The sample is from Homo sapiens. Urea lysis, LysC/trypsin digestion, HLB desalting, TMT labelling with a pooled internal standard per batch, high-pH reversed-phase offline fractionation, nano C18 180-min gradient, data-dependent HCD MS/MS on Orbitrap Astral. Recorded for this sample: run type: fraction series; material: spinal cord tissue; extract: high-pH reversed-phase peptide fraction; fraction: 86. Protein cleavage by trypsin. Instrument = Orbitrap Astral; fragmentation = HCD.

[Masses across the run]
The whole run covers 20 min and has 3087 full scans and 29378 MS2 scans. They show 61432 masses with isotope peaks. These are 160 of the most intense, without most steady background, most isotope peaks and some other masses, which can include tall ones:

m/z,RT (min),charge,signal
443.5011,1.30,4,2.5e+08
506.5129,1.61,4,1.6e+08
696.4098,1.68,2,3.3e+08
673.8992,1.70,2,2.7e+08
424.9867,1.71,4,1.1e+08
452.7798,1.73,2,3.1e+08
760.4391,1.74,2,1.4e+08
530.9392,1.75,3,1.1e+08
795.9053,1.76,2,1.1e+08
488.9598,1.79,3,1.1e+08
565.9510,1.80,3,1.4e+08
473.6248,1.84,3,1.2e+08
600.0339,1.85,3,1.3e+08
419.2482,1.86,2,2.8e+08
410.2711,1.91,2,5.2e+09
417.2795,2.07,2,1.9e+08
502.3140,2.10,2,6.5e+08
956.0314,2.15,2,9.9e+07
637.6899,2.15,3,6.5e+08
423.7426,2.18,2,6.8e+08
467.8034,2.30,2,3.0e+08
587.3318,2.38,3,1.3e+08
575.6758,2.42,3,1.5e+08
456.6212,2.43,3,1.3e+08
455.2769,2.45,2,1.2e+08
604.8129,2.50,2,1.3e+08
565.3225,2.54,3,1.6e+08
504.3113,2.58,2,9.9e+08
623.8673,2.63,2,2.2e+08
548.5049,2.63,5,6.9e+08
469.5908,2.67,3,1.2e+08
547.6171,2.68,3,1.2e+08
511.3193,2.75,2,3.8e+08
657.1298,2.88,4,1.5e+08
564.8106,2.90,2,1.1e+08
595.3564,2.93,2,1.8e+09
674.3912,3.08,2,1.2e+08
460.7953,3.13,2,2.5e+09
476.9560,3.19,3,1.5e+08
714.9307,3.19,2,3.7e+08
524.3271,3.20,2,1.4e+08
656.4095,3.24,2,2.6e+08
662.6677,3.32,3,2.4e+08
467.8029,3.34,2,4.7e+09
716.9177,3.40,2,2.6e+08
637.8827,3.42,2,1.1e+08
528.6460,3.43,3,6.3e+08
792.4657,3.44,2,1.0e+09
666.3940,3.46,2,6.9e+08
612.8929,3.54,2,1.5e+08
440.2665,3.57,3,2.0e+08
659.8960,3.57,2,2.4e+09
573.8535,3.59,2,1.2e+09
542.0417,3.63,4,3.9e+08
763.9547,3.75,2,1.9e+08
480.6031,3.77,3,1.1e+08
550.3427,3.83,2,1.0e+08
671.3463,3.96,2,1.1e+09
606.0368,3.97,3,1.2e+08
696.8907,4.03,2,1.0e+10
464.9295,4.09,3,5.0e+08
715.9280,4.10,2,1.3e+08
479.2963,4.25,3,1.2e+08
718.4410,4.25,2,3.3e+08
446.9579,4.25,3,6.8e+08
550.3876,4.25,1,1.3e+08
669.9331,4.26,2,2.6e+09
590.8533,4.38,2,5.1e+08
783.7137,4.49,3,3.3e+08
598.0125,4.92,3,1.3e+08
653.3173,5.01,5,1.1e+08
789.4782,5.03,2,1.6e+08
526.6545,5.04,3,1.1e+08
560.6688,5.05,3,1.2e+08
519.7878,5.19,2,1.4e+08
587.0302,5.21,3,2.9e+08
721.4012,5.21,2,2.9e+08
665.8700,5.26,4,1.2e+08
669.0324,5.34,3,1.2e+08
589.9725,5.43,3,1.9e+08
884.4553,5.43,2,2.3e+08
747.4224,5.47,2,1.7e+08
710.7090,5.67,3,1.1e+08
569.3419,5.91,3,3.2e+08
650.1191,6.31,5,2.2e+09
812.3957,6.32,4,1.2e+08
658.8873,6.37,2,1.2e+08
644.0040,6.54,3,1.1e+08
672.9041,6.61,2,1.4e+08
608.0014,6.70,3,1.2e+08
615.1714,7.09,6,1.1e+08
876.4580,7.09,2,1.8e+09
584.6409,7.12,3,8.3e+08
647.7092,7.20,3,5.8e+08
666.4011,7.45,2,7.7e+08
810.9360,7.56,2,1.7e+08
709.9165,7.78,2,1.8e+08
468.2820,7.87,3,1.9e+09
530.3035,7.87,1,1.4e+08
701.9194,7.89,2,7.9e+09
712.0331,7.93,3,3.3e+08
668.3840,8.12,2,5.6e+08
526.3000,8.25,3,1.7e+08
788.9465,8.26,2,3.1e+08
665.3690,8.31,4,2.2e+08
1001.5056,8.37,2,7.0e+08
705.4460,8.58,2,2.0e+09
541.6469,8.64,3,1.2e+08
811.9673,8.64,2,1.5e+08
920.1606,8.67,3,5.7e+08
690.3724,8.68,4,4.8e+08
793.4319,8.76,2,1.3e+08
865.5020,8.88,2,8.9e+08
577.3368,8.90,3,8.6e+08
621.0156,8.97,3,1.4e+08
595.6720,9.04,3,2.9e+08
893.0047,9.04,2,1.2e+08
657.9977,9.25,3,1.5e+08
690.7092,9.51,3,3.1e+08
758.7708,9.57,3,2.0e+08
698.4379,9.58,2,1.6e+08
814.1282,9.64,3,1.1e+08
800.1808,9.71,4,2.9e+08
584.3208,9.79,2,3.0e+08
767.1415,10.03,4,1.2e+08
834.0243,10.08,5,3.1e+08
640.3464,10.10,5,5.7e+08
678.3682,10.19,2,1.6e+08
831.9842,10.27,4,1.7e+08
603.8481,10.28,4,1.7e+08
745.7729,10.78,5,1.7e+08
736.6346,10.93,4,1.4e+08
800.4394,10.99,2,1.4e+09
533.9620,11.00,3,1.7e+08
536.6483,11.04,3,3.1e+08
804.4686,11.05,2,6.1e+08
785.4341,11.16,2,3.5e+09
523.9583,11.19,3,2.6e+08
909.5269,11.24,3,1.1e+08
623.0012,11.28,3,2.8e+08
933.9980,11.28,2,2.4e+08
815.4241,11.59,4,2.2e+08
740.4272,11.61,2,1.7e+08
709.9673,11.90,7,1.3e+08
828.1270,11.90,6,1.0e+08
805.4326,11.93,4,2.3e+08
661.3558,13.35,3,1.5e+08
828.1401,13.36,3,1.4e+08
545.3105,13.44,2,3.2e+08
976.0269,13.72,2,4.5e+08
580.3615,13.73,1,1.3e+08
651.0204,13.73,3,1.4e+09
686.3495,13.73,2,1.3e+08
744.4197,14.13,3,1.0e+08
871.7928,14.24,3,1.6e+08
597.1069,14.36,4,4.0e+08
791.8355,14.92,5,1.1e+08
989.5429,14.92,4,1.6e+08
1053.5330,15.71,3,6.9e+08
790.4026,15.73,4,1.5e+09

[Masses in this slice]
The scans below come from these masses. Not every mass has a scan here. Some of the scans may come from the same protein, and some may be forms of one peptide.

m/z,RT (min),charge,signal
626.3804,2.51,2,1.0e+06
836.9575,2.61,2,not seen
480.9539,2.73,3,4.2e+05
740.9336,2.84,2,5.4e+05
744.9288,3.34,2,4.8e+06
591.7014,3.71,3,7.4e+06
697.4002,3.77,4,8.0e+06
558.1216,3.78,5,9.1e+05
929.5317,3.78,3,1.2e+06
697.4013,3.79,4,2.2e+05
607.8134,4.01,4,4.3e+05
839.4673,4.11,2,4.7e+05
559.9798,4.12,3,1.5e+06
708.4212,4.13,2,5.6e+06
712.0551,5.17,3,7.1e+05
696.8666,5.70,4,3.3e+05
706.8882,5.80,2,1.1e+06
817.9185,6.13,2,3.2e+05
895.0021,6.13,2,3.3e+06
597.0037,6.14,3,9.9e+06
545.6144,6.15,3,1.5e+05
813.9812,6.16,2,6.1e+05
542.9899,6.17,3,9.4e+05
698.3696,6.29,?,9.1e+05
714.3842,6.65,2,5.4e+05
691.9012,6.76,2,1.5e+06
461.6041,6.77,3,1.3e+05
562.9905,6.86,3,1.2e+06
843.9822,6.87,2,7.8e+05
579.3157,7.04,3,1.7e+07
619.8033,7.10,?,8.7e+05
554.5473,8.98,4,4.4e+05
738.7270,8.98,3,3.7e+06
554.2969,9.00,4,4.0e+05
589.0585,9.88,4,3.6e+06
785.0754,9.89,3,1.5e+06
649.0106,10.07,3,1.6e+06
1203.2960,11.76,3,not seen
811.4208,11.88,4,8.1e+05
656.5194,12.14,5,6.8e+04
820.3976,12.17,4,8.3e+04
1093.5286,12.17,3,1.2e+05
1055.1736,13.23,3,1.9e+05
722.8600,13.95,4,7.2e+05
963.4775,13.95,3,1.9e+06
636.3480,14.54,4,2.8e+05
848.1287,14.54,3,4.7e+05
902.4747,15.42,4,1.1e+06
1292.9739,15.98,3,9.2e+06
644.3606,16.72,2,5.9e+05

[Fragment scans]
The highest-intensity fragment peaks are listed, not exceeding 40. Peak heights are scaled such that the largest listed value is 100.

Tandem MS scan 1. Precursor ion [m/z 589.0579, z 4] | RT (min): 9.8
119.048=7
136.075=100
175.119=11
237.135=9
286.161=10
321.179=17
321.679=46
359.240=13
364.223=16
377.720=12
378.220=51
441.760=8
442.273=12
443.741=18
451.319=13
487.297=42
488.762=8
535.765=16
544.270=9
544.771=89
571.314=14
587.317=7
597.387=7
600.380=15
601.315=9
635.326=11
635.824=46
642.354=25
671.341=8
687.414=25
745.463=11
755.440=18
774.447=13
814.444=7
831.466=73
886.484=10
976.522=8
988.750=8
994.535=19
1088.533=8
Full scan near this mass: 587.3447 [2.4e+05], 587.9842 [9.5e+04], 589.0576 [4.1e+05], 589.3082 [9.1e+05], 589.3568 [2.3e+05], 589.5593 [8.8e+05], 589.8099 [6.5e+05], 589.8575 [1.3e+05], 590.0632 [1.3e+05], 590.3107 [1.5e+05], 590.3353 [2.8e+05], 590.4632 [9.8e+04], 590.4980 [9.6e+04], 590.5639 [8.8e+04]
ID: (tmtpro)-HEALMSDLSAYGSSIQALR (very strong, 99%)
Protein: Spectrin alpha chain, non-erythrocytic 1 (SPTAN1, Q13813)
Fragment assignments: {"136.075": "imm Y", "544.771": "b7²⁺", "831.466": "y8", "378.220": "b4²⁺", "321.679": "b3²⁺", "635.824": "b9-H2O²⁺", "487.297": "y4", "687.414": "y6", "642.354": "b3", "994.535": "y9", "443.741": "b5²⁺", "755.440": "b4", "535.765": "b7-H2O²⁺", "600.380": "y5", "571.314": "b2", "359.240": "y3", "774.447": "y7", "442.273": "b1", "175.119": "y1", "886.484": "b5", "286.161": "b2²⁺", "601.315": "b8²⁺", "671.341": "b10-H2O²⁺", "976.522": "y9-H2O", "1088.533": "b7", "488.762": "y9-H2O²⁺", "814.444": "y8-NH3"}

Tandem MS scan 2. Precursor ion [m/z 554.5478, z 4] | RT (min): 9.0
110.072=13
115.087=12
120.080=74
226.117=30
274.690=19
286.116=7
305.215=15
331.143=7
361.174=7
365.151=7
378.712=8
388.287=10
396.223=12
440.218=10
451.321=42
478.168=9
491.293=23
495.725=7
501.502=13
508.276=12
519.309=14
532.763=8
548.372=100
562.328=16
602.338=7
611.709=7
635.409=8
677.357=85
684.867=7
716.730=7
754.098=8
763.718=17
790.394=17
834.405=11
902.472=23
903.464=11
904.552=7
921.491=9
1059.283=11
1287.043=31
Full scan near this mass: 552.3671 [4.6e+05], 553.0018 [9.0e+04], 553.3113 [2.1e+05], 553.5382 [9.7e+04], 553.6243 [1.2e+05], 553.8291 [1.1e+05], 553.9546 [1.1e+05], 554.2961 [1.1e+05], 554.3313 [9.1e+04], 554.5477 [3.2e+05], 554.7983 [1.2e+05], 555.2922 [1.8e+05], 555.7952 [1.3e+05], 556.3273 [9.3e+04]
ID: (tmtpro)-WADPQISESNFSPK(tmtpro) picked at isotope +1 (very strong, 99%)
Protein: ADP-ribose pyrophosphatase, mitochondrial (NUDT9, Q9BW91)
Fragment assignments: {"548.372": "y2", "677.357": "b3", "120.080": "imm F", "451.321": "y1", "226.117": "PQ internal", "902.472": "b5", "491.293": "b1", "274.690": "y2²⁺", "562.328": "b2", "305.215": "tag ion", "635.409": "y3"}

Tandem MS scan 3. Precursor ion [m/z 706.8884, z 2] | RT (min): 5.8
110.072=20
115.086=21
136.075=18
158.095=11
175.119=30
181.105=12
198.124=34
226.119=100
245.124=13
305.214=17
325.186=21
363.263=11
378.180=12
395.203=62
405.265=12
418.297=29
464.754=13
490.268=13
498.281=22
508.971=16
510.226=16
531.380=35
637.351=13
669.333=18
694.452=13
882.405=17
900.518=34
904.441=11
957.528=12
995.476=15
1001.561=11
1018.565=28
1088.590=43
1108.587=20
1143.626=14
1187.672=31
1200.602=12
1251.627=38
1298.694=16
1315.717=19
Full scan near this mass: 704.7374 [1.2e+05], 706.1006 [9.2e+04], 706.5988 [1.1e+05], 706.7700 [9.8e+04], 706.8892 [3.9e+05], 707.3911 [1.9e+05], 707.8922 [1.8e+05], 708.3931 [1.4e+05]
ID: (tmtpro)-LLVGSEDYGR (very strong, 99%)
Protein: Spectrin alpha chain, non-erythrocytic 1 (SPTAN1, Q13813)
Fragment assignments: {"395.203": "y3", "531.380": "b2", "175.119": "y1", "418.297": "b1", "1018.565": "b7", "136.075": "imm Y", "882.405": "y8", "305.214": "tag ion", "510.226": "y4", "995.476": "y9", "378.180": "y3-NH3", "158.095": "y1-NH3"}

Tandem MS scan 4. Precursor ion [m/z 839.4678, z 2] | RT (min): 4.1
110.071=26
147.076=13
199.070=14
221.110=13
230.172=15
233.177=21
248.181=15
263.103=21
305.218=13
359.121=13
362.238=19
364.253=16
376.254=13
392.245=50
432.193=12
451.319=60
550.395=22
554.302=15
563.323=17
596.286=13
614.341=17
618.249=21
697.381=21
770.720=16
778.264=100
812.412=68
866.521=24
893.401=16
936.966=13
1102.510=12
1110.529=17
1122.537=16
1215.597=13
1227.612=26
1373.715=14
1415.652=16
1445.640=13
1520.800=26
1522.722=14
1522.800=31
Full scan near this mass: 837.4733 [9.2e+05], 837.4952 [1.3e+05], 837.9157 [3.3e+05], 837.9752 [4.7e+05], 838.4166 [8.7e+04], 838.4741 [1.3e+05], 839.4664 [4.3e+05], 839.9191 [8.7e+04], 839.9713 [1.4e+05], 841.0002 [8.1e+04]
ID: (tmtpro)-SSAFDTSQVK(tmtpro) (very strong, 99%)
Protein: Spectrin alpha chain, non-erythrocytic 1 (SPTAN1, Q13813)
Fragment assignments: {"812.412": "b5", "451.319": "y1", "392.245": "b1", "1227.612": "b9", "866.521": "y5", "697.381": "b4", "1110.529": "b8-H2O", "364.253": "a1"}

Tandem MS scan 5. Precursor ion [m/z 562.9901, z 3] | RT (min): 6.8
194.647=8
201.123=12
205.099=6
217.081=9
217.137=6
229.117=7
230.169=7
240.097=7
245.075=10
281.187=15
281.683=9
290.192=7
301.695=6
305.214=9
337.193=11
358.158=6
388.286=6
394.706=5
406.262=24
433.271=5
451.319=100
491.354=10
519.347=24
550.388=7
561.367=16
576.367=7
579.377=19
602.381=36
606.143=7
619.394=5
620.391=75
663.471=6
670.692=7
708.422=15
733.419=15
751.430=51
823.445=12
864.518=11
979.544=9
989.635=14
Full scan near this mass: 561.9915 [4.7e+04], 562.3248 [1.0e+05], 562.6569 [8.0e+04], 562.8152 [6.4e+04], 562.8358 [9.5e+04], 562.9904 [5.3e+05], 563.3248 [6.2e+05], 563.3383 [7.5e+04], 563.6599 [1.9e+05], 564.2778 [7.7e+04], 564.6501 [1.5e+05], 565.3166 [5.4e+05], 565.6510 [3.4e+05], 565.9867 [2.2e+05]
ID: (tmtpro)-TITMLDEQK(tmtpro) (very strong, 99%)
Protein: Synaptosomal-associated protein 23 (SNAP23, O00161)
Fragment assignments: {"451.319": "y1", "620.391": "b3", "751.430": "b4", "602.381": "b3-H2O", "519.347": "b2", "406.262": "b1", "579.377": "y2", "561.367": "y2-H2O", "733.419": "b4-H2O", "708.422": "y3", "201.123": "LD-CO internal", "823.445": "y4", "864.518": "b5", "245.075": "DE internal", "491.354": "a2", "281.683": "y2-NH3²⁺", "979.544": "b6", "305.214": "tag ion", "217.081": "DE-CO internal", "290.192": "y2²⁺", "229.117": "LD internal", "358.158": "LDE internal"}

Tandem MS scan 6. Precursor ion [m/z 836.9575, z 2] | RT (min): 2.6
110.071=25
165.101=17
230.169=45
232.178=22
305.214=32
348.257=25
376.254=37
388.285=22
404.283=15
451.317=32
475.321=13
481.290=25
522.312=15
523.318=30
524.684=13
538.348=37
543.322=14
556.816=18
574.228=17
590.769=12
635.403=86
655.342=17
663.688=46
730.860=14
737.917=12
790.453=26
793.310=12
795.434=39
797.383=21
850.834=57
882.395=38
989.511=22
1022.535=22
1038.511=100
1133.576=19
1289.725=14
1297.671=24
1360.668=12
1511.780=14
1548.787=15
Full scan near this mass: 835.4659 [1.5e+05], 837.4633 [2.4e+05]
ID: (tmtpro)-AFQSGQDPSK(tmtpro) (very strong, 99%)
Protein: Ankyrin-2 (ANK2, Q01484)
Fragment assignments: {"1038.511": "b7", "635.403": "y3", "795.434": "b5", "538.348": "y2", "376.254": "b1", "451.317": "y1", "305.214": "tag ion", "523.318": "b2", "348.257": "a1", "1297.671": "y9", "1022.535": "y7", "1133.576": "y8-NH3"}

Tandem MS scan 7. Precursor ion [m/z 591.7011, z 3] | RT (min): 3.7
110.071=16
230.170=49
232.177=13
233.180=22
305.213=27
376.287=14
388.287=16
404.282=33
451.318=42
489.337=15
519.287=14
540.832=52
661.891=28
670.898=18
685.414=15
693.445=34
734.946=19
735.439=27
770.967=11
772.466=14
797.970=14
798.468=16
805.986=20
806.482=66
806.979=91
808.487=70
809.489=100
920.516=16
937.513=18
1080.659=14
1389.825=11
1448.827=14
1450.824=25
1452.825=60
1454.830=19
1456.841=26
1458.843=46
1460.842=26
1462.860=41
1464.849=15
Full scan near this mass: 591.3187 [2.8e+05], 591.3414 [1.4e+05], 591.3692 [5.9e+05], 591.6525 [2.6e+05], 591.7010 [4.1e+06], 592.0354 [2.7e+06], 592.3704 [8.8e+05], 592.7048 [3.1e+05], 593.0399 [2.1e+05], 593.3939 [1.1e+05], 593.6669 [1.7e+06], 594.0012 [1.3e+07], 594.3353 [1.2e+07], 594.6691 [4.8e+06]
ID: (tmtpro)-VK(tmtpro)EDLEK(tmtpro) (very strong, 99%)
Protein: Ankyrin-2 (ANK2, Q01484) (or a close relative)
Fragment assignments: {"808.487": "y4", "540.832": "b4²⁺", "451.318": "y1", "693.445": "y3", "404.282": "b1", "661.891": "b6²⁺", "305.213": "tag ion", "937.513": "y5", "685.414": "y6²⁺", "376.287": "a1", "1080.659": "b4"}

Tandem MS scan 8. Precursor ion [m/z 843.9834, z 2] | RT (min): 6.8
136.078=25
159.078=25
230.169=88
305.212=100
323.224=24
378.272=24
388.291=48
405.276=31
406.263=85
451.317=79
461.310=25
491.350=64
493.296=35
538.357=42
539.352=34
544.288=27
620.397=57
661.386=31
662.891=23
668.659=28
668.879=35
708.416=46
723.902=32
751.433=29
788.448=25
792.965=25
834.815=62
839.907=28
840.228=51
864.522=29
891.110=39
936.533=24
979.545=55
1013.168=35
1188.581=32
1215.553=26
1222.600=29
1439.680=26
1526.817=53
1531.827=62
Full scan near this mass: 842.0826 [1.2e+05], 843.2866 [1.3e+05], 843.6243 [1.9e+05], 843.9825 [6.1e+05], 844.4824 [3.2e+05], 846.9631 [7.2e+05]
The same neutral mass as scan 5, at another charge and at about the same time. Recurring here: scan 5's b1, b3, b4, b5, b6, y1 and y3.
ID: (tmtpro)-TITMLDEQK(tmtpro) (very strong, 99%)
Protein: Synaptosomal-associated protein 23 (SNAP23, O00161)
Fragment assignments: {"305.212": "tag ion", "406.263": "b1", "451.317": "y1", "491.350": "a2", "620.397": "b3", "979.545": "b6", "708.416": "y3", "751.433": "b4", "864.522": "b5", "936.533": "y5", "378.272": "a1"}

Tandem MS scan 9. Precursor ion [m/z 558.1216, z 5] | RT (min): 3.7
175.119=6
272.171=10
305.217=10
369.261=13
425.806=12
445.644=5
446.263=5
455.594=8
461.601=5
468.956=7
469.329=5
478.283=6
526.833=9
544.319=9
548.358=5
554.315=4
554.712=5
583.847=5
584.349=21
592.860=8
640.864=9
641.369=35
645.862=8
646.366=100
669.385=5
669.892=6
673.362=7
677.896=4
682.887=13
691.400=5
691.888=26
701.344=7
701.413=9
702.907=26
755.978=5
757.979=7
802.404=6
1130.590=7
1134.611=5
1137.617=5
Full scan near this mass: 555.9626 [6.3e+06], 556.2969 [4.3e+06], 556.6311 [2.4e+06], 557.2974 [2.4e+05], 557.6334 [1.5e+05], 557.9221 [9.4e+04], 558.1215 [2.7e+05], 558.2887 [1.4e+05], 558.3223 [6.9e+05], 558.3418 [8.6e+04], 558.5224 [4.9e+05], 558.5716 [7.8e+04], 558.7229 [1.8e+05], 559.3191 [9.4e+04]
ID: (tmtpro)-K(tmtpro)LSDDNTIGK(tmtpro)EEIQQR (very strong, 99%)
Protein: Spectrin alpha chain, non-erythrocytic 1 (SPTAN1, Q13813)
Fragment assignments: {"646.366": "y8²⁺", "641.369": "b6²⁺", "691.888": "b7²⁺", "702.907": "y9²⁺", "584.349": "b5²⁺", "369.261": "b1²⁺", "682.887": "b7-H2O²⁺", "425.806": "b2²⁺", "526.833": "b4²⁺", "544.319": "y4", "673.362": "y5", "175.119": "y1", "802.404": "y6", "554.712": "precursor-NH3⁵⁺"}

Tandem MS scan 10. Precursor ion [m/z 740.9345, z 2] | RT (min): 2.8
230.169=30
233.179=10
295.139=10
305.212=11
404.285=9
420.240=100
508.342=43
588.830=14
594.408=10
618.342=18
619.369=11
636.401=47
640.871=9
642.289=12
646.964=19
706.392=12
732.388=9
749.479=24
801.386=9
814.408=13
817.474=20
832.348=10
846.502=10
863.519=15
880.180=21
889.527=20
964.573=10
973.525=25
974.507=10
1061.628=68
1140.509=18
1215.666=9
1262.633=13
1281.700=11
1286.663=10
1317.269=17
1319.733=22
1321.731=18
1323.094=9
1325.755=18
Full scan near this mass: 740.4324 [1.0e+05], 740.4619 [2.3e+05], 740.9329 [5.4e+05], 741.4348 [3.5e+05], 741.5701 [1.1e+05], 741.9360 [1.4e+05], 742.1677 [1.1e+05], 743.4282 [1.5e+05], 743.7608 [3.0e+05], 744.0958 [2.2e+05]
ID: (tmtpro)-DPTNLQGK(tmtpro) (weak, 50%); (tmtpro)-DPTNIQGK(tmtpro) (weak, 50%)
Protein: Spectrin alpha chain, non-erythrocytic 1 (SPTAN1, Q13813) (or a close relative)
Fragment assignments, assuming the first: {"420.240": "b1", "1061.628": "y7", "636.401": "y3", "508.342": "y2", "973.525": "b6", "749.479": "y4", "618.342": "b3", "863.519": "y5", "305.212": "tag ion", "619.369": "y3-NH3", "846.502": "y5-NH3", "964.573": "y6", "732.388": "b4"}

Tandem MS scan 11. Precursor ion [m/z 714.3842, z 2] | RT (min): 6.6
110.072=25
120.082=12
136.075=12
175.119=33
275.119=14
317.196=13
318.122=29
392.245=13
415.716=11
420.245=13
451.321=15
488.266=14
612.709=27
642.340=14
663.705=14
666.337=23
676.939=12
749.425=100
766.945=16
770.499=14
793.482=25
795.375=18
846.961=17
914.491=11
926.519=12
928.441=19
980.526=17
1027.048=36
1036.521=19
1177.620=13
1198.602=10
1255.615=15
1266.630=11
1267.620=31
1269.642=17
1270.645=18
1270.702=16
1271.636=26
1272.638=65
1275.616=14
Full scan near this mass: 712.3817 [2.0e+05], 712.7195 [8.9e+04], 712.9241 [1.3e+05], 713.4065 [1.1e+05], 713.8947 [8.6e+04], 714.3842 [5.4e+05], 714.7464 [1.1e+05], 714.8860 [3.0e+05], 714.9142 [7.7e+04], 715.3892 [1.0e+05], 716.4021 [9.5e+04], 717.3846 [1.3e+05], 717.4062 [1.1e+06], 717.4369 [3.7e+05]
ID: (tmtpro)-SQIEFALC(cam)R (very strong, 99%)
Protein: Endoplasmic reticulum aminopeptidase 1 (ERAP1, Q9NZ08)
Fragment assignments: {"175.119": "y1", "318.122": "y2-NH3", "666.337": "y5", "1036.521": "y8", "795.375": "y6", "980.526": "b6", "392.245": "b1", "120.082": "imm F"}

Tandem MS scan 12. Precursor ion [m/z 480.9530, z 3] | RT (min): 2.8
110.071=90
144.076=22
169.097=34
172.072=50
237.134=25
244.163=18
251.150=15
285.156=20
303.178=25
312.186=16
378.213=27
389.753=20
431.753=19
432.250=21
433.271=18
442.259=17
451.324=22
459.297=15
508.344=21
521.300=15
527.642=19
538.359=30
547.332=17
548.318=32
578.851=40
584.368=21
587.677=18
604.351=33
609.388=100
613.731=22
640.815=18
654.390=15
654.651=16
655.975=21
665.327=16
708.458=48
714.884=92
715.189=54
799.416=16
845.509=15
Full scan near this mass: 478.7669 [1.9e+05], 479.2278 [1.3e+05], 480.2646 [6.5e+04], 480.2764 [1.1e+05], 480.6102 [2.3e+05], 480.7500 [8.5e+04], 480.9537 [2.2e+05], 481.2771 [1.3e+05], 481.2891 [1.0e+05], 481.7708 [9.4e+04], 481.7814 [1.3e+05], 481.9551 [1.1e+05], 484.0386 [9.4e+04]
ID: NGITPLHVASK(tmtpro) (very strong, 99%)
Protein: Ankyrin-2 (ANK2, Q01484)
Fragment assignments: {"609.388": "y3", "110.071": "imm H", "172.072": "b2", "708.458": "y4", "578.851": "y8²⁺", "538.359": "y2", "144.076": "a2", "451.324": "y1", "285.156": "b3", "845.509": "y5"}

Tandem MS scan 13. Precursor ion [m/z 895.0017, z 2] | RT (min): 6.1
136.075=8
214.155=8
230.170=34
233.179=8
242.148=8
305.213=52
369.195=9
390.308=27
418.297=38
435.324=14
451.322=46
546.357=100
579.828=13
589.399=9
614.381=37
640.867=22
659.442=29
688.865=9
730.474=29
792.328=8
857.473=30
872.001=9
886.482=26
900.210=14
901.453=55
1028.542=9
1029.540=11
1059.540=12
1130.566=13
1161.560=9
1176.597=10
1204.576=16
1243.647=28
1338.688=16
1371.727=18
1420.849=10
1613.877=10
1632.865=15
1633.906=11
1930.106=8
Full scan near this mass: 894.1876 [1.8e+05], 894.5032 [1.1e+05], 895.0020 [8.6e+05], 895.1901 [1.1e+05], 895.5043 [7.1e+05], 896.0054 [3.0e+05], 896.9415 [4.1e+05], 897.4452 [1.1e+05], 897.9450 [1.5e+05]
ID: (tmtpro)-LQIASDENYK(tmtpro) (very strong, 99%)
Protein: Spectrin alpha chain, non-erythrocytic 1 (SPTAN1, Q13813)
Fragment assignments: {"546.357": "b2", "305.213": "tag ion", "451.322": "y1", "418.297": "b1", "614.381": "y2", "857.473": "y4", "659.442": "b3", "730.474": "b4", "1243.647": "y8", "390.308": "a1", "886.482": "precursor-NH3²⁺", "1371.727": "y9", "1338.688": "b9", "1130.566": "y7", "1059.540": "y6", "136.075": "imm Y", "214.155": "QI-CO internal", "242.148": "QI internal"}

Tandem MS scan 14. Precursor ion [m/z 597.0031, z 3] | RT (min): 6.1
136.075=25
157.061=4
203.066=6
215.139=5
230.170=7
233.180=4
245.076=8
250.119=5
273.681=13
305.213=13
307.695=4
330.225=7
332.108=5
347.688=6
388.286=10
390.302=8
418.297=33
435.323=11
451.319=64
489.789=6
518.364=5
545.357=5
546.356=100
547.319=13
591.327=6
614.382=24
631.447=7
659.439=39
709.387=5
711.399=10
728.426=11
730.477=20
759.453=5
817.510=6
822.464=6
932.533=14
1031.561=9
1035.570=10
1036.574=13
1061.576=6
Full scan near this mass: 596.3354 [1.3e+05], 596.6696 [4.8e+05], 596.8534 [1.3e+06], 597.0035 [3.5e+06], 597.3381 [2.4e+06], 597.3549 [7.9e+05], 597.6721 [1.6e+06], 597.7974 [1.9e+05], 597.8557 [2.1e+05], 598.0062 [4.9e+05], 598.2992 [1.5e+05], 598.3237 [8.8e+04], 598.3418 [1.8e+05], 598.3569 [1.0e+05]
The same neutral mass as scan 13, at another charge and at about the same time. Shared peaks include scan 13's b1, b2, b3, b4, y1 and y2.
ID: (tmtpro)-LQIASDENYK(tmtpro) (very strong, 99%)
Protein: Spectrin alpha chain, non-erythrocytic 1 (SPTAN1, Q13813)
Fragment assignments: {"546.356": "b2", "451.319": "y1", "659.439": "b3", "418.297": "b1", "136.075": "imm Y", "614.382": "y2", "730.477": "b4", "932.533": "b6", "305.213": "tag ion", "728.426": "y3", "711.399": "y3-NH3", "245.076": "DE internal", "390.302": "a1", "631.447": "a3", "1061.576": "b7", "817.510": "b5", "203.066": "SD internal", "591.327": "precursor-NH3³⁺", "332.108": "SDE internal", "518.364": "a2", "307.695": "y2²⁺"}

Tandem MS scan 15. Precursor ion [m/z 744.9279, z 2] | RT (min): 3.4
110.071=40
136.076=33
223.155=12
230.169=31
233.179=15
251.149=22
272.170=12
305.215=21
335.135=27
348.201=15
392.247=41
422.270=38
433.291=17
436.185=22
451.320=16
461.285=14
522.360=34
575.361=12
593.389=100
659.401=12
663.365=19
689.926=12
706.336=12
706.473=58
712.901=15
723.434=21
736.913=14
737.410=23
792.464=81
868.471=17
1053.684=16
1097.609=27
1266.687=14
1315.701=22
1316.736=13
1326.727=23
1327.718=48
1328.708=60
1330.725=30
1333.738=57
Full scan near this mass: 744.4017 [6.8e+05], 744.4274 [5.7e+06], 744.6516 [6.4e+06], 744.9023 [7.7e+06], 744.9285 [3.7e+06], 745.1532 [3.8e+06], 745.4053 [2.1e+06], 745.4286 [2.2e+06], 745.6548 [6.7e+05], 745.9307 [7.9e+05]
ID: NGYTPLHIAAK(tmtpro) (very strong, 99%)
Protein: Ankyrin-2 (ANK2, Q01484) (or a close relative)
Fragment assignments: {"593.389": "y3", "706.473": "y4", "110.071": "imm H", "422.270": "y5²⁺", "522.360": "y2", "136.076": "imm Y", "335.135": "b3", "436.185": "b4", "305.215": "tag ion", "1053.684": "y7", "451.320": "y1", "348.201": "PLH internal", "461.285": "PLHI internal", "659.401": "y9²⁺"}

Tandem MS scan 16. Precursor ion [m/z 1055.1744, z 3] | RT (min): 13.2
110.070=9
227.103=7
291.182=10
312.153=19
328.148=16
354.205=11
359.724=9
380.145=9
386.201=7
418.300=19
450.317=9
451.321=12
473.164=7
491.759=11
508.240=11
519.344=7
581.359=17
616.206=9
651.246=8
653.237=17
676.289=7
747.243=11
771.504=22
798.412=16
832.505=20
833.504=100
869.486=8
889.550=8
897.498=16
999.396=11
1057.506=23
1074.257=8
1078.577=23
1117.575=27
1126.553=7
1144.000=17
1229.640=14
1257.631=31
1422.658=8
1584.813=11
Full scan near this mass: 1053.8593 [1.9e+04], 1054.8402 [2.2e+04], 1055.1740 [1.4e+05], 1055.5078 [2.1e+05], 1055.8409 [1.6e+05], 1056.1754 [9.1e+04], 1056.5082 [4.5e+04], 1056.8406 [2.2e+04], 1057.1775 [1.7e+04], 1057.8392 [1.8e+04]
ID: (tmtpro)-LYC(cam)GVC(cam)SLPTEYC(cam)EYMPDVAK(tmtpro) (strong, 90%)
Protein: Density-regulated protein (DENR, O43583)
Fragment assignments: {"833.504": "y5", "1257.631": "b8", "1057.506": "b6", "418.300": "b1", "312.153": "PDV internal", "581.359": "b2", "328.148": "PTE internal", "798.412": "b4", "897.498": "b5", "1229.640": "a8", "451.321": "y1", "616.206": "YC(cam)EY internal", "359.724": "y4-H2O²⁺", "869.486": "a5", "651.246": "PTEYC(cam) internal", "1126.553": "b7-H2O"}

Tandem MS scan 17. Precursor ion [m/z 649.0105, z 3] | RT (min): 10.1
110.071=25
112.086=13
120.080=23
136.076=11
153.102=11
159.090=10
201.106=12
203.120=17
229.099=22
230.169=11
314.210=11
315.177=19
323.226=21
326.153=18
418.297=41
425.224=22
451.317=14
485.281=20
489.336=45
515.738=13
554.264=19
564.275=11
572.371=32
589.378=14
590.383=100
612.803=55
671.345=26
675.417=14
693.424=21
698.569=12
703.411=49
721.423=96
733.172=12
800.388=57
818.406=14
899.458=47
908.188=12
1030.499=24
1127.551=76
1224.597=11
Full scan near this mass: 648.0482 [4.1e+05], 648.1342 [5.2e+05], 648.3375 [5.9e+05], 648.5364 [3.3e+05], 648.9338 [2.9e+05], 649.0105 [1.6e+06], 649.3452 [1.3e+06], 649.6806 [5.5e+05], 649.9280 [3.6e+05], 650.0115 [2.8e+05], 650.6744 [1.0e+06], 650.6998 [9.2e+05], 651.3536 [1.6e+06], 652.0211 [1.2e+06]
ID: (tmtpro)-LATMPPMVEGEGLAS(-h2o)R (strong, 85%); anything else (very weak, 15%)
Protein: Ankyrin-2 (ANK2, Q01484)
Fragment assignments: {"590.383": "b3", "721.423": "b4", "1127.551": "y11", "800.388": "y8", "612.803": "y12²⁺", "703.411": "b4-H2O", "899.458": "y9", "489.336": "b2", "418.297": "b1", "572.371": "b3-H2O", "671.345": "y7", "1030.499": "y10", "425.224": "PPMV internal", "229.099": "MP internal", "693.424": "a4", "485.281": "y5", "554.264": "PPMVE internal", "315.177": "y3", "326.153": "MPP internal", "112.086": "imm R-NH3", "201.106": "MP-CO internal", "1224.597": "y12", "564.275": "y11²⁺"}

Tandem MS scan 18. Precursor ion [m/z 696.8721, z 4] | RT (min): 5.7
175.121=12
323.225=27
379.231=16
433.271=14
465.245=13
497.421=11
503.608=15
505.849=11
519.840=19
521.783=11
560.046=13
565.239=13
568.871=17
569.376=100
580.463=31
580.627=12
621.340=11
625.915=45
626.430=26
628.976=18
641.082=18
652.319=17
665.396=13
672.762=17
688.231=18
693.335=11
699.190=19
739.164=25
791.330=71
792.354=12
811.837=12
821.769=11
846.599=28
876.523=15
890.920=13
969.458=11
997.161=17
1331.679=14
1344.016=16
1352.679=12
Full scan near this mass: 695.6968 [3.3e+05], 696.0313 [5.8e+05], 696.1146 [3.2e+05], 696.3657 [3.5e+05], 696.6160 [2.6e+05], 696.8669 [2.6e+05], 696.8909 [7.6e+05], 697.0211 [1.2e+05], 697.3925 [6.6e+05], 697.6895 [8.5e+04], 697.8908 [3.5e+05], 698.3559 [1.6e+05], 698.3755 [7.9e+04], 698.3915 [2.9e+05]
ID: (tmtpro)-K(tmtpro)TSLVIVESADNQPETC(cam)ER (strong, 90%)
Protein: Ankyrin-2 (ANK2, Q01484)
Fragment assignments: {"569.376": "b5²⁺", "791.330": "y6", "625.915": "b6²⁺", "519.840": "b4²⁺", "876.523": "b11²⁺", "565.239": "y4", "175.121": "y1"}

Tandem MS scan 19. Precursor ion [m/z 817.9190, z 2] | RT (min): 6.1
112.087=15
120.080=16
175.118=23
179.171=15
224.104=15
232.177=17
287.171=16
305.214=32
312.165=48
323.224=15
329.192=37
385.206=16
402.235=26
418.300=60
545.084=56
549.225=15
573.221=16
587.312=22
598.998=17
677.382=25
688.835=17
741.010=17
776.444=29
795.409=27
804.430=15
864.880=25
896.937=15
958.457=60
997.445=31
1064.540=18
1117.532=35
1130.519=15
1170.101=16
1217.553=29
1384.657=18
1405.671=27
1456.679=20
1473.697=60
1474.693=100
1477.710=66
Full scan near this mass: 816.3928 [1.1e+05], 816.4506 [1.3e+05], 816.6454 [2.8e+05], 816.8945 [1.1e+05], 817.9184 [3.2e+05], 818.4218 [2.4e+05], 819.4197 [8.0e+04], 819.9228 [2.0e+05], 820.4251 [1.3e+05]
ID: (tmtpro)-LSGDVLC(cam)PC(cam)PGR (very strong, 99%)
Protein: C-type lectin domain family 14 member A (CLEC14A, Q86T13)
Fragment assignments: {"418.300": "b1", "958.457": "y8", "312.165": "y3-NH3", "329.192": "y3", "305.214": "tag ion", "1217.553": "y11", "776.444": "b5", "677.382": "b4", "175.118": "y1", "385.206": "GDVL internal", "1130.519": "y10", "112.087": "imm R-NH3"}

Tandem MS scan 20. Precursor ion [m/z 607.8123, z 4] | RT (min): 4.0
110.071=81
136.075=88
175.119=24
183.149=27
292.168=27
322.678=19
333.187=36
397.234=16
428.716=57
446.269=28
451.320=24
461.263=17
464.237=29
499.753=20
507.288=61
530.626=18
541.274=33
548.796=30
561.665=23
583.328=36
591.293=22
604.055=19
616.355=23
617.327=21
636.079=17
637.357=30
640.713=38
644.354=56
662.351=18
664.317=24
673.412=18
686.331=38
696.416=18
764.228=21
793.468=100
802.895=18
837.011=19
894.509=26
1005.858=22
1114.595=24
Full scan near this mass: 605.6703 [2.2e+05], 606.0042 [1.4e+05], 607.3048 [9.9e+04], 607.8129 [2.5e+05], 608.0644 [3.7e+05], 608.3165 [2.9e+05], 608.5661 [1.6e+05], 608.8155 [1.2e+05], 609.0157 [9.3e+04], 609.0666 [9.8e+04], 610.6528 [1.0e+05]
ID: (tmtpro)-MAHPDAATTNGYTPLHISAR (very strong, 99%)
Protein: Ankyrin-2 (ANK2, Q01484)
Fragment assignments: {"793.468": "y7", "136.075": "imm Y", "110.071": "imm H", "507.288": "b2", "428.716": "b5²⁺", "644.354": "b3", "686.331": "b11²⁺", "333.187": "y3", "583.328": "y5", "541.274": "b8-H2O²⁺", "548.796": "y10-H2O²⁺", "464.237": "b6²⁺", "446.269": "y4", "292.168": "y5²⁺", "894.509": "y8", "1114.595": "y10", "175.119": "y1", "616.355": "a3", "499.753": "b7²⁺", "322.678": "b3²⁺", "696.416": "y6", "397.234": "y7²⁺"}

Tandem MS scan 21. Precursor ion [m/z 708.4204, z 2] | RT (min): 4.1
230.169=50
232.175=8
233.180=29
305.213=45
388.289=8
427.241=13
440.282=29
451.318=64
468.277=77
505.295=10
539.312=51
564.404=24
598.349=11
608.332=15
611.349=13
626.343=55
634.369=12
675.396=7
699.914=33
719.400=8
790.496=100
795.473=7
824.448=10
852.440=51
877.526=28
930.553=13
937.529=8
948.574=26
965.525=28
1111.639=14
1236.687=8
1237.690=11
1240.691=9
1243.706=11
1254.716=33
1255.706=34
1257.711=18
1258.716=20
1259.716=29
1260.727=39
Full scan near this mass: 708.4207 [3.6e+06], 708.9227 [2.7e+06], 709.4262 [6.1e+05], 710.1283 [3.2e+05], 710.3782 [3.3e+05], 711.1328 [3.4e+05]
ID: (tmtpro)-YASPEIK(tmtpro) (very strong, 98%)
Protein: Spectrin alpha chain, non-erythrocytic 1 (SPTAN1, Q13813)
Fragment assignments: {"790.496": "y4", "468.277": "b1", "451.318": "y1", "626.343": "b3", "852.440": "b5", "539.312": "b2", "305.213": "tag ion", "699.914": "precursor-NH3²⁺", "440.282": "a1", "965.525": "b6", "877.526": "y5", "948.574": "y6", "564.404": "y2", "608.332": "b3-H2O", "930.553": "y6-H2O", "598.349": "a3", "824.448": "a5", "937.529": "a6"}

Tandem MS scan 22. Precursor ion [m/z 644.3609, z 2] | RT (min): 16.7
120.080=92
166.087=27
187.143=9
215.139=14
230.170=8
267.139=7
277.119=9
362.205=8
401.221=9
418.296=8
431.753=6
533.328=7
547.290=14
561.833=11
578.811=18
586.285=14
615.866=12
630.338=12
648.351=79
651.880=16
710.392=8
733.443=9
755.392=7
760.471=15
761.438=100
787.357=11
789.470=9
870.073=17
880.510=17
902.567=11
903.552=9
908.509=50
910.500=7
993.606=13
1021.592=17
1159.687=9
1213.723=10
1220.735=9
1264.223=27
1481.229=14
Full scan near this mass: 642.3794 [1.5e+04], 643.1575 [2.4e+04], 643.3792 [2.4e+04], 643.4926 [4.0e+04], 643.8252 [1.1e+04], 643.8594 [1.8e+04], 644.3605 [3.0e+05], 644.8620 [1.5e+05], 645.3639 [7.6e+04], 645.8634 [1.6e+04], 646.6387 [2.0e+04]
ID: (tmtpro)-VEDLFLTF (very strong, 99%)
Protein: Spectrin alpha chain, non-erythrocytic 1 (SPTAN1, Q13813)
Fragment assignments: {"761.438": "b4", "120.080": "imm F", "648.351": "b3", "908.509": "b5", "166.087": "y1", "1021.592": "b6", "880.510": "a5", "215.139": "LT internal", "630.338": "b3-H2O", "187.143": "LT-CO internal", "733.443": "a4", "362.205": "y3-H2O", "755.392": "y6", "267.139": "y2", "533.328": "b2"}

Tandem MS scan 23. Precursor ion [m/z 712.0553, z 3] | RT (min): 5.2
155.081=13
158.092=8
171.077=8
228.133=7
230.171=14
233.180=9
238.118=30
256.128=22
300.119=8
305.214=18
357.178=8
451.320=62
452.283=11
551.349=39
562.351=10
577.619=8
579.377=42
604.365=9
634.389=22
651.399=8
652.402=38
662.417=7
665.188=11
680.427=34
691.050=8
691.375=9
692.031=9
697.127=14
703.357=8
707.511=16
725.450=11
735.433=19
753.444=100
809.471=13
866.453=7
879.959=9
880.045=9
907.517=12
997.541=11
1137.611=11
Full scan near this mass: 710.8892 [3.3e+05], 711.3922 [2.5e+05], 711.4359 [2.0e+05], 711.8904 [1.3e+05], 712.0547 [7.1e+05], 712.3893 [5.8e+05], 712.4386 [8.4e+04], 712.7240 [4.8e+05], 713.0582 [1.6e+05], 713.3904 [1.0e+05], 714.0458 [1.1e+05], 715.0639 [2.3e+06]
ID: (tmtpro)-FVTTPGTETSETQK(tmtpro) (very strong, 99%)
Protein: Ankyrin-2 (ANK2, Q01484)
Fragment assignments: {"753.444": "b4", "451.320": "y1", "579.377": "y2", "551.349": "b2", "652.402": "b3", "680.427": "y3", "238.118": "TPG-H2O internal", "634.389": "b3-H2O", "256.128": "TPG internal", "735.433": "b4-H2O", "305.214": "tag ion", "155.081": "PG internal", "809.471": "y4", "907.517": "b6", "1137.611": "b8", "997.541": "y6", "725.450": "a4", "452.283": "b1", "562.351": "y2-NH3", "357.178": "TTPG internal", "662.417": "y3-H2O"}

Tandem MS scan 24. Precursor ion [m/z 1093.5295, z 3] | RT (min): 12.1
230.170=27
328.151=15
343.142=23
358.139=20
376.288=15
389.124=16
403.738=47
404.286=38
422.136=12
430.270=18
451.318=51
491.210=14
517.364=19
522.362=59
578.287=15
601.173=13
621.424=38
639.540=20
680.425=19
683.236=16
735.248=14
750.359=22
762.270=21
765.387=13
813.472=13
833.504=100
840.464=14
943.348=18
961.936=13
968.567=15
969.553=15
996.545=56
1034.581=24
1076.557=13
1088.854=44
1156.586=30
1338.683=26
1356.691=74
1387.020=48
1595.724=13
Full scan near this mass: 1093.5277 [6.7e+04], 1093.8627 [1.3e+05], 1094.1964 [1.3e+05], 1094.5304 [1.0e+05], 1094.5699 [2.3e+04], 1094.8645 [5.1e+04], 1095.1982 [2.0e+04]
ID: (tmtpro)-VLYC(cam)GVC(cam)SLPTEYC(cam)EYM(ox)PDVAK(tmtpro) (very strong, 99%)
Protein: Density-regulated protein (DENR, O43583)
Fragment assignments: {"833.504": "y5", "1356.691": "b9", "522.362": "y2", "996.545": "b6", "451.318": "y1", "621.424": "y3", "404.286": "b1", "1156.586": "b7", "1338.683": "b9-H2O", "517.364": "b2", "680.425": "b3", "328.151": "PTE internal", "376.288": "a1", "491.210": "PTEY internal", "840.464": "b4", "1595.724": "y10", "961.936": "y13²⁺"}

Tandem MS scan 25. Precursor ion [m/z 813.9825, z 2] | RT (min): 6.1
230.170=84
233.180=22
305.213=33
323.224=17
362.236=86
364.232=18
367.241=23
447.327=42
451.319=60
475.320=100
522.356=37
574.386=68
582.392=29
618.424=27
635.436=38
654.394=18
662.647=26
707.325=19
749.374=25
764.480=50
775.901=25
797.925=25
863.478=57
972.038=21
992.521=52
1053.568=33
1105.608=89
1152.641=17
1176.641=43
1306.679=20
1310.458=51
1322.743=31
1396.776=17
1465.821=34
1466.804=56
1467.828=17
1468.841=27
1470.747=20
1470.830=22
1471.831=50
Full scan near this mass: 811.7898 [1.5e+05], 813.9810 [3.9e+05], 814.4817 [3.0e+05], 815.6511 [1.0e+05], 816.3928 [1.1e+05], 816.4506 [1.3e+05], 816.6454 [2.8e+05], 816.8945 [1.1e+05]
ID: (tmtpro)-GLVSSDELAK(tmtpro) (very strong, 99%)
Protein: Spectrin alpha chain, non-erythrocytic 1 (SPTAN1, Q13813)
Fragment assignments: {"475.320": "b2", "1105.608": "b8", "362.236": "b1", "574.386": "b3", "451.319": "y1", "863.478": "b6", "992.521": "b7", "764.480": "y4", "1176.641": "b9", "447.327": "a2", "635.436": "y3", "522.356": "y2", "305.213": "tag ion", "1053.568": "y7", "1152.641": "y8"}

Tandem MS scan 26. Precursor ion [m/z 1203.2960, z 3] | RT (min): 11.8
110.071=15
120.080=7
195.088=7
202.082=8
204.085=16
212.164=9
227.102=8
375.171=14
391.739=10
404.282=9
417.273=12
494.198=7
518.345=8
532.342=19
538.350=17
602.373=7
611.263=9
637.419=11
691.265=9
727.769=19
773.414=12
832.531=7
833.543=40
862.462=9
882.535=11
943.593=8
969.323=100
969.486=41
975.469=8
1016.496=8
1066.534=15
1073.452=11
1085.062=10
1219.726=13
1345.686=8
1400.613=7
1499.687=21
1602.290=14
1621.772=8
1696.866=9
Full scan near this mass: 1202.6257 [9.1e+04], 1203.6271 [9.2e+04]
ID: (tmtpro)-VQPPSPLPSSMDSNSSPEEVQFQPVVSK(tmtpro) picked at isotope +2 (weak, 60%); anything else (weak, 40%)
Protein: Ankyrin-2 (ANK2, Q01484), if the peptide is right
Fragment assignments: {"833.543": "y5", "532.342": "b2", "538.350": "y2", "417.273": "y5²⁺", "637.419": "y3", "404.282": "b1", "943.593": "y6-H2O", "120.080": "imm F"}

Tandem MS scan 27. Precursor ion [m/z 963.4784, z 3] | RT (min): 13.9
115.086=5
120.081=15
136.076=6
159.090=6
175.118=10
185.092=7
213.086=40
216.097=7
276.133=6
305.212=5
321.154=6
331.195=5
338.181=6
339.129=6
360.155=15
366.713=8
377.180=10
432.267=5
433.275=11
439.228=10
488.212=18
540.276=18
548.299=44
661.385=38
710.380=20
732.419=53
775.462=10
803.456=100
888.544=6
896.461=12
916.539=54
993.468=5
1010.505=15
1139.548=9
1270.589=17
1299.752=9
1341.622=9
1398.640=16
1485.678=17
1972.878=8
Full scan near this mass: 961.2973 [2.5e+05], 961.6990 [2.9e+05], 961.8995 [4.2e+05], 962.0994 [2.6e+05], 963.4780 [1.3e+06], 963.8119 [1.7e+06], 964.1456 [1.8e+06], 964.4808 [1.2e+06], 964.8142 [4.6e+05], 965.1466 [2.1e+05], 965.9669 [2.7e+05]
ID: (tmtpro)-QDLAAIPDFQSGAMENWGLTTYR (very strong, 99%)
Protein: Endoplasmic reticulum aminopeptidase 1 (ERAP1, Q9NZ08)
Fragment assignments: {"803.456": "b5", "916.539": "b6", "732.419": "b4", "548.299": "b2", "213.086": "PD internal", "661.385": "b3", "710.380": "y6", "540.276": "y4", "488.212": "PDFQ internal", "1270.589": "y10", "1485.678": "y13", "1398.640": "y12", "1010.505": "y8", "360.155": "PDF internal", "120.081": "imm F", "896.461": "y7", "433.275": "b1", "775.462": "a5", "439.228": "y3", "175.118": "y1", "1341.622": "y11", "1139.548": "y9", "1972.878": "y17", "185.092": "PD-CO internal", "216.097": "QS internal", "321.154": "y2-NH3", "338.181": "y2", "159.090": "imm W", "136.076": "imm Y", "276.133": "FQ internal", "888.544": "a6", "305.212": "tag ion", "993.468": "y8-NH3"}

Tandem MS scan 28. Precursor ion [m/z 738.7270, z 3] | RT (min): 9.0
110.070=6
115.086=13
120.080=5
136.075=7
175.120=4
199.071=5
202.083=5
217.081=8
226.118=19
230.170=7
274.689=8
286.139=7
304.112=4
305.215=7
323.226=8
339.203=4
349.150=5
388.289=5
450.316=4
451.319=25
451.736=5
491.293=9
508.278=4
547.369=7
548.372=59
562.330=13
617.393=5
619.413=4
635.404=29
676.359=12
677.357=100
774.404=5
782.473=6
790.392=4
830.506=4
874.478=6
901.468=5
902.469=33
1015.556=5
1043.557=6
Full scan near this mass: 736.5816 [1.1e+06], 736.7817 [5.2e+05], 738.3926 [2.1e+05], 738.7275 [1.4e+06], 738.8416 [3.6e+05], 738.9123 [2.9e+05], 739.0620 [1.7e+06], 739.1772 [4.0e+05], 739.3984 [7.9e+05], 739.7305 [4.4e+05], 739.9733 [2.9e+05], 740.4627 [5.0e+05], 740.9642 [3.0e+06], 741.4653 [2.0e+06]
ID: (tmtpro)-WADPQISESNFSPK(tmtpro) (very strong, 99%)
Protein: ADP-ribose pyrophosphatase, mitochondrial (NUDT9, Q9BW91)
Fragment assignments: {"677.357": "b3", "548.372": "y2", "902.469": "b5", "635.404": "y3", "451.319": "y1", "226.118": "PQ internal", "562.330": "b2", "491.293": "b1", "217.081": "SE internal", "274.689": "y2²⁺", "305.215": "tag ion", "782.473": "y4", "874.478": "a5", "1015.556": "b6", "199.071": "SE-H2O internal", "120.080": "imm F", "774.404": "b4", "349.150": "SNF internal", "617.393": "y3-H2O", "202.083": "SN internal", "304.112": "SES internal", "339.203": "PQI internal"}

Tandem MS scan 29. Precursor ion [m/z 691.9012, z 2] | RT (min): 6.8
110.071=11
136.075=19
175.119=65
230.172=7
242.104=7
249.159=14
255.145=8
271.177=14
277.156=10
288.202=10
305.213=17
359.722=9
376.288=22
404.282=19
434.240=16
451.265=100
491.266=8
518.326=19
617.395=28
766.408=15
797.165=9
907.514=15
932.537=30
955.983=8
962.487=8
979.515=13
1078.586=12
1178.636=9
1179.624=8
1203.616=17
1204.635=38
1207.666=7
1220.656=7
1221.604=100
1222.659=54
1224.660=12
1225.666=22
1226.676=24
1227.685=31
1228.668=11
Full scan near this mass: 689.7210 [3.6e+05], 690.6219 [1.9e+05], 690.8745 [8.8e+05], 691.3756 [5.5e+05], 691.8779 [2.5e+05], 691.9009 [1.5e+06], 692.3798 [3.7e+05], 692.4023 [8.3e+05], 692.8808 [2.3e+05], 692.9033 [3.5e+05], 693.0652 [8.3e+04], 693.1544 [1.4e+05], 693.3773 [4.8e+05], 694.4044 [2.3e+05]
ID: (tmtpro)-VNVTVDYIR (very strong, 99%)
Protein: Staphylococcal nuclease domain-containing protein 1 (SND1, Q7KZF4)
Fragment assignments: {"451.265": "y3", "175.119": "y1", "932.537": "b6", "617.395": "b3", "376.288": "a1", "404.282": "b1", "518.326": "b2", "136.075": "imm Y", "305.213": "tag ion", "434.240": "y3-NH3", "766.408": "y6", "249.159": "YI-CO internal", "271.177": "y2-NH3", "979.515": "y8", "288.202": "y2", "277.156": "YI internal", "962.487": "y8-NH3"}

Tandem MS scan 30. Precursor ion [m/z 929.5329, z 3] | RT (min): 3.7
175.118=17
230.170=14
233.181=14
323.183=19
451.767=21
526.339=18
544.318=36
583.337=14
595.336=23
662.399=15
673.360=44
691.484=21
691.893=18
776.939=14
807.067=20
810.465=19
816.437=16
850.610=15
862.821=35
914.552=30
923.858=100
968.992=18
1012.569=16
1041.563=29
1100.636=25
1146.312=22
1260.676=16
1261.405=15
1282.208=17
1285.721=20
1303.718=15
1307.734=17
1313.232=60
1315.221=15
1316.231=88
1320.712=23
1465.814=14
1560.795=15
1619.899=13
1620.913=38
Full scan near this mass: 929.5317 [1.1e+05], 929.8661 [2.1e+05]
The same neutral mass as scan 9, in a different charge state and at about the same time. Recurring here: that scan's b7²⁺, y1, y4 and y5.
ID: (tmtpro)-K(tmtpro)LSDDNTIGK(tmtpro)EEIQQR (strong, 90%)
Protein: Spectrin alpha chain, non-erythrocytic 1 (SPTAN1, Q13813)
Fragment assignments: {"923.858": "precursor-NH3³⁺", "673.360": "y5", "544.318": "y4", "810.465": "y11²⁺", "968.992": "y14²⁺", "691.893": "b7²⁺", "175.118": "y1", "850.610": "b2", "776.939": "b9²⁺", "1619.899": "y11"}

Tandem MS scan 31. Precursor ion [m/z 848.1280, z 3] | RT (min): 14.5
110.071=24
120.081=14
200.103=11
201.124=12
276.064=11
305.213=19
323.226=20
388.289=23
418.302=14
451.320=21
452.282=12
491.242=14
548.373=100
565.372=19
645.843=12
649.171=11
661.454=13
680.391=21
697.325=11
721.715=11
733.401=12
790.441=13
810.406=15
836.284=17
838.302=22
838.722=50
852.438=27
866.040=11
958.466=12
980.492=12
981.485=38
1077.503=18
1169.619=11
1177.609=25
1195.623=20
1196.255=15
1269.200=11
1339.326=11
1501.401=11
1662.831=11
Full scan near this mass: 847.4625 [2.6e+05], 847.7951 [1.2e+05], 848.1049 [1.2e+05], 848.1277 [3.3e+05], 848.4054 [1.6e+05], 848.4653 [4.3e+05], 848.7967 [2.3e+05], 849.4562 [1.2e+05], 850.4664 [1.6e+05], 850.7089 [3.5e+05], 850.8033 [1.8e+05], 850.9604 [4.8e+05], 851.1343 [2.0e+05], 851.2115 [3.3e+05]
ID: (tmtpro)-FLDGDELTLADC(cam)NLLPK(tmtpro) (very strong, 99%)
Protein: Chloride intracellular channel protein 5 (CLIC5, Q9NZA1) (or a close relative)
Fragment assignments: {"548.373": "y2", "981.485": "b6", "852.438": "b5", "1177.609": "b8-H2O", "680.391": "b3", "451.320": "y1", "1195.623": "b8", "305.213": "tag ion", "565.372": "b2", "120.081": "imm F", "661.454": "y3", "980.492": "y15-H2O²⁺", "452.282": "b1", "276.064": "DC(cam) internal"}

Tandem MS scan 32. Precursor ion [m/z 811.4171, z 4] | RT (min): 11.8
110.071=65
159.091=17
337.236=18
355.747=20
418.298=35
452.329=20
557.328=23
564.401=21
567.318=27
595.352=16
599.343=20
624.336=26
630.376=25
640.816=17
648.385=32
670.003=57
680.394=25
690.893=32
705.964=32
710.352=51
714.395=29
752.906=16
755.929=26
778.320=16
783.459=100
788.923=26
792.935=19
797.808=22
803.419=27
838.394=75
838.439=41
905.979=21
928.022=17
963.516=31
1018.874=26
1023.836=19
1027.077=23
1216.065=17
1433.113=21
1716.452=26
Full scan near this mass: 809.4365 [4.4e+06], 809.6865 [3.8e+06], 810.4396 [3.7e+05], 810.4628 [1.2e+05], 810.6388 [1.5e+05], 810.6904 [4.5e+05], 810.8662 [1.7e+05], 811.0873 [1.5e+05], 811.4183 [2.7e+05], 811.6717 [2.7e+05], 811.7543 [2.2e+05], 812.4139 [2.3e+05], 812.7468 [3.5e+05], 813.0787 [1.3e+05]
ID: no confident match

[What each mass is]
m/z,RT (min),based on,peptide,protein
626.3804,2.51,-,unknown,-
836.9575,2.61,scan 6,(tmtpro)-AFQSGQDPSK(tmtpro),ANK2
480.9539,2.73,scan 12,NGITPLHVASK(tmtpro),ANK2
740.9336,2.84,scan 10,(tmtpro)-DPTNLQGK(tmtpro) (I or L uncertain),SPTAN1 (or a close relative)
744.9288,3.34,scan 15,NGYTPLHIAAK(tmtpro),ANK2 (or a close relative)
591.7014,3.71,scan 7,(tmtpro)-VK(tmtpro)EDLEK(tmtpro),ANK2 (or a close relative)
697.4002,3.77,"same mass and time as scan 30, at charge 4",(tmtpro)-K(tmtpro)LSDDNTIGK(tmtpro)EEIQQR,SPTAN1
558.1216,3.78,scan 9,(tmtpro)-K(tmtpro)LSDDNTIGK(tmtpro)EEIQQR,SPTAN1
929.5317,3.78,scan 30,(tmtpro)-K(tmtpro)LSDDNTIGK(tmtpro)EEIQQR,SPTAN1
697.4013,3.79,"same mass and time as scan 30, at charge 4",(tmtpro)-K(tmtpro)LSDDNTIGK(tmtpro)EEIQQR,SPTAN1
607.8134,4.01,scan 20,(tmtpro)-MAHPDAATTNGYTPLHISAR,ANK2
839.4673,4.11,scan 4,(tmtpro)-SSAFDTSQVK(tmtpro),SPTAN1
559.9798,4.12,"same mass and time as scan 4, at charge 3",(tmtpro)-SSAFDTSQVK(tmtpro),SPTAN1
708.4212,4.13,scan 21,(tmtpro)-YASPEIK(tmtpro),SPTAN1
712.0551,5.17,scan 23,(tmtpro)-FVTTPGTETSETQK(tmtpro),ANK2
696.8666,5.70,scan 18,(tmtpro)-K(tmtpro)TSLVIVESADNQPETC(cam)ER,ANK2
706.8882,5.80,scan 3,(tmtpro)-LLVGSEDYGR,SPTAN1
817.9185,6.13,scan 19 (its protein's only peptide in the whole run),(tmtpro)-LSGDVLC(cam)PC(cam)PGR,CLEC14A (rests on one peptide)
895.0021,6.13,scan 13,(tmtpro)-LQIASDENYK(tmtpro),SPTAN1
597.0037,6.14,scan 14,(tmtpro)-LQIASDENYK(tmtpro),SPTAN1
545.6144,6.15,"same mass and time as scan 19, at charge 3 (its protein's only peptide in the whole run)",(tmtpro)-LSGDVLC(cam)PC(cam)PGR,CLEC14A (rests on one peptide)
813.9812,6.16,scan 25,(tmtpro)-GLVSSDELAK(tmtpro),SPTAN1
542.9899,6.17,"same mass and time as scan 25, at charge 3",(tmtpro)-GLVSSDELAK(tmtpro),SPTAN1
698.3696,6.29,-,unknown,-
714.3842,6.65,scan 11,(tmtpro)-SQIEFALC(cam)R,ERAP1
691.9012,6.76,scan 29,(tmtpro)-VNVTVDYIR,SND1
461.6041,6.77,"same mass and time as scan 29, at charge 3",(tmtpro)-VNVTVDYIR,SND1
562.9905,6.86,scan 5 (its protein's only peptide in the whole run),(tmtpro)-TITMLDEQK(tmtpro),SNAP23 (rests on one peptide)
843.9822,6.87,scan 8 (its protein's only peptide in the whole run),(tmtpro)-TITMLDEQK(tmtpro),SNAP23 (rests on one peptide)
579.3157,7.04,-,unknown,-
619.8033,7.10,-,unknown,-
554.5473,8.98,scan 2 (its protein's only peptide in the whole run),(tmtpro)-WADPQISESNFSPK(tmtpro) picked at isotope +1,NUDT9 (rests on one peptide)
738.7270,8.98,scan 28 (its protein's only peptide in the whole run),(tmtpro)-WADPQISESNFSPK(tmtpro),NUDT9 (rests on one peptide)
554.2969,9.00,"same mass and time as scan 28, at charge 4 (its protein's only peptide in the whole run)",(tmtpro)-WADPQISESNFSPK(tmtpro),NUDT9 (rests on one peptide)
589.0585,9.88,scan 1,(tmtpro)-HEALMSDLSAYGSSIQALR,SPTAN1
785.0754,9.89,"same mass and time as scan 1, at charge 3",(tmtpro)-HEALMSDLSAYGSSIQALR,SPTAN1
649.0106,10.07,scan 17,(tmtpro)-LATMPPMVEGEGLAS(-h2o)R,ANK2
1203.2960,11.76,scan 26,(tmtpro)-VQPPSPLPSSMDSNSSPEEVQFQPVVSK(tmtpro) picked at isotope +2 (uncertain),"ANK2, if the peptide is right"
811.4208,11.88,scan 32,unknown,-
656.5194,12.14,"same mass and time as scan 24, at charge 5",(tmtpro)-VLYC(cam)GVC(cam)SLPTEYC(cam)EYM(ox)PDVAK(tmtpro),DENR
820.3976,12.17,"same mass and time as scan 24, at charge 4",(tmtpro)-VLYC(cam)GVC(cam)SLPTEYC(cam)EYM(ox)PDVAK(tmtpro),DENR
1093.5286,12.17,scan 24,(tmtpro)-VLYC(cam)GVC(cam)SLPTEYC(cam)EYM(ox)PDVAK(tmtpro),DENR
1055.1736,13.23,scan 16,(tmtpro)-LYC(cam)GVC(cam)SLPTEYC(cam)EYMPDVAK(tmtpro),DENR
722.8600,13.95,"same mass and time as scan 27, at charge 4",(tmtpro)-QDLAAIPDFQSGAMENWGLTTYR,ERAP1
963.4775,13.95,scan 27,(tmtpro)-QDLAAIPDFQSGAMENWGLTTYR,ERAP1
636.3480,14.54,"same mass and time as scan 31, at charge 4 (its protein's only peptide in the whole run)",(tmtpro)-FLDGDELTLADC(cam)NLLPK(tmtpro),CLIC5 (or a close relative) (rests on one peptide)
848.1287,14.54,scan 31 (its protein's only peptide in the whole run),(tmtpro)-FLDGDELTLADC(cam)NLLPK(tmtpro),CLIC5 (or a close relative) (rests on one peptide)
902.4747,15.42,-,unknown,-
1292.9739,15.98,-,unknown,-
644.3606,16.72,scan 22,(tmtpro)-VEDLFLTF,SPTAN1

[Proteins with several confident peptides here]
- Scans 1, 3, 4, 9, 10, 13, 14, 21, 22, 25 and 30: 9 peptides of Spectrin alpha chain, non-erythrocytic 1 (SPTAN1, Q13813). These scans cover residues 64-81, 932-950, 1360-1369, 1411-1417, 1727-1736, 1785-1794, 1829-1844 and 2089-2096 of its 2472 residues. 1 of the peptides could also come from a close relative.
- Scans 6, 7, 12, 15, 17, 18, 20 and 23: 8 peptides of Ankyrin-2 (ANK2, Q01484). These scans cover residues 265-275, 520-539, 628-638, 1014-1029, 1555-1561, 1996-2005, 3773-3786 and 3843-3861 of its 3957 residues. 2 of the peptides could also come from a close relative. Scan 26 may belong here too.
- Scans 11 and 27: 2 peptides of Endoplasmic reticulum aminopeptidase 1 (ERAP1, Q9NZ08). These scans cover residues 306-328 and 799-807 of its 941 residues.
- Scans 16 and 24: 2 peptides of Density-regulated protein (DENR, O43583). These scans cover residues 31-52 of its 198 residues.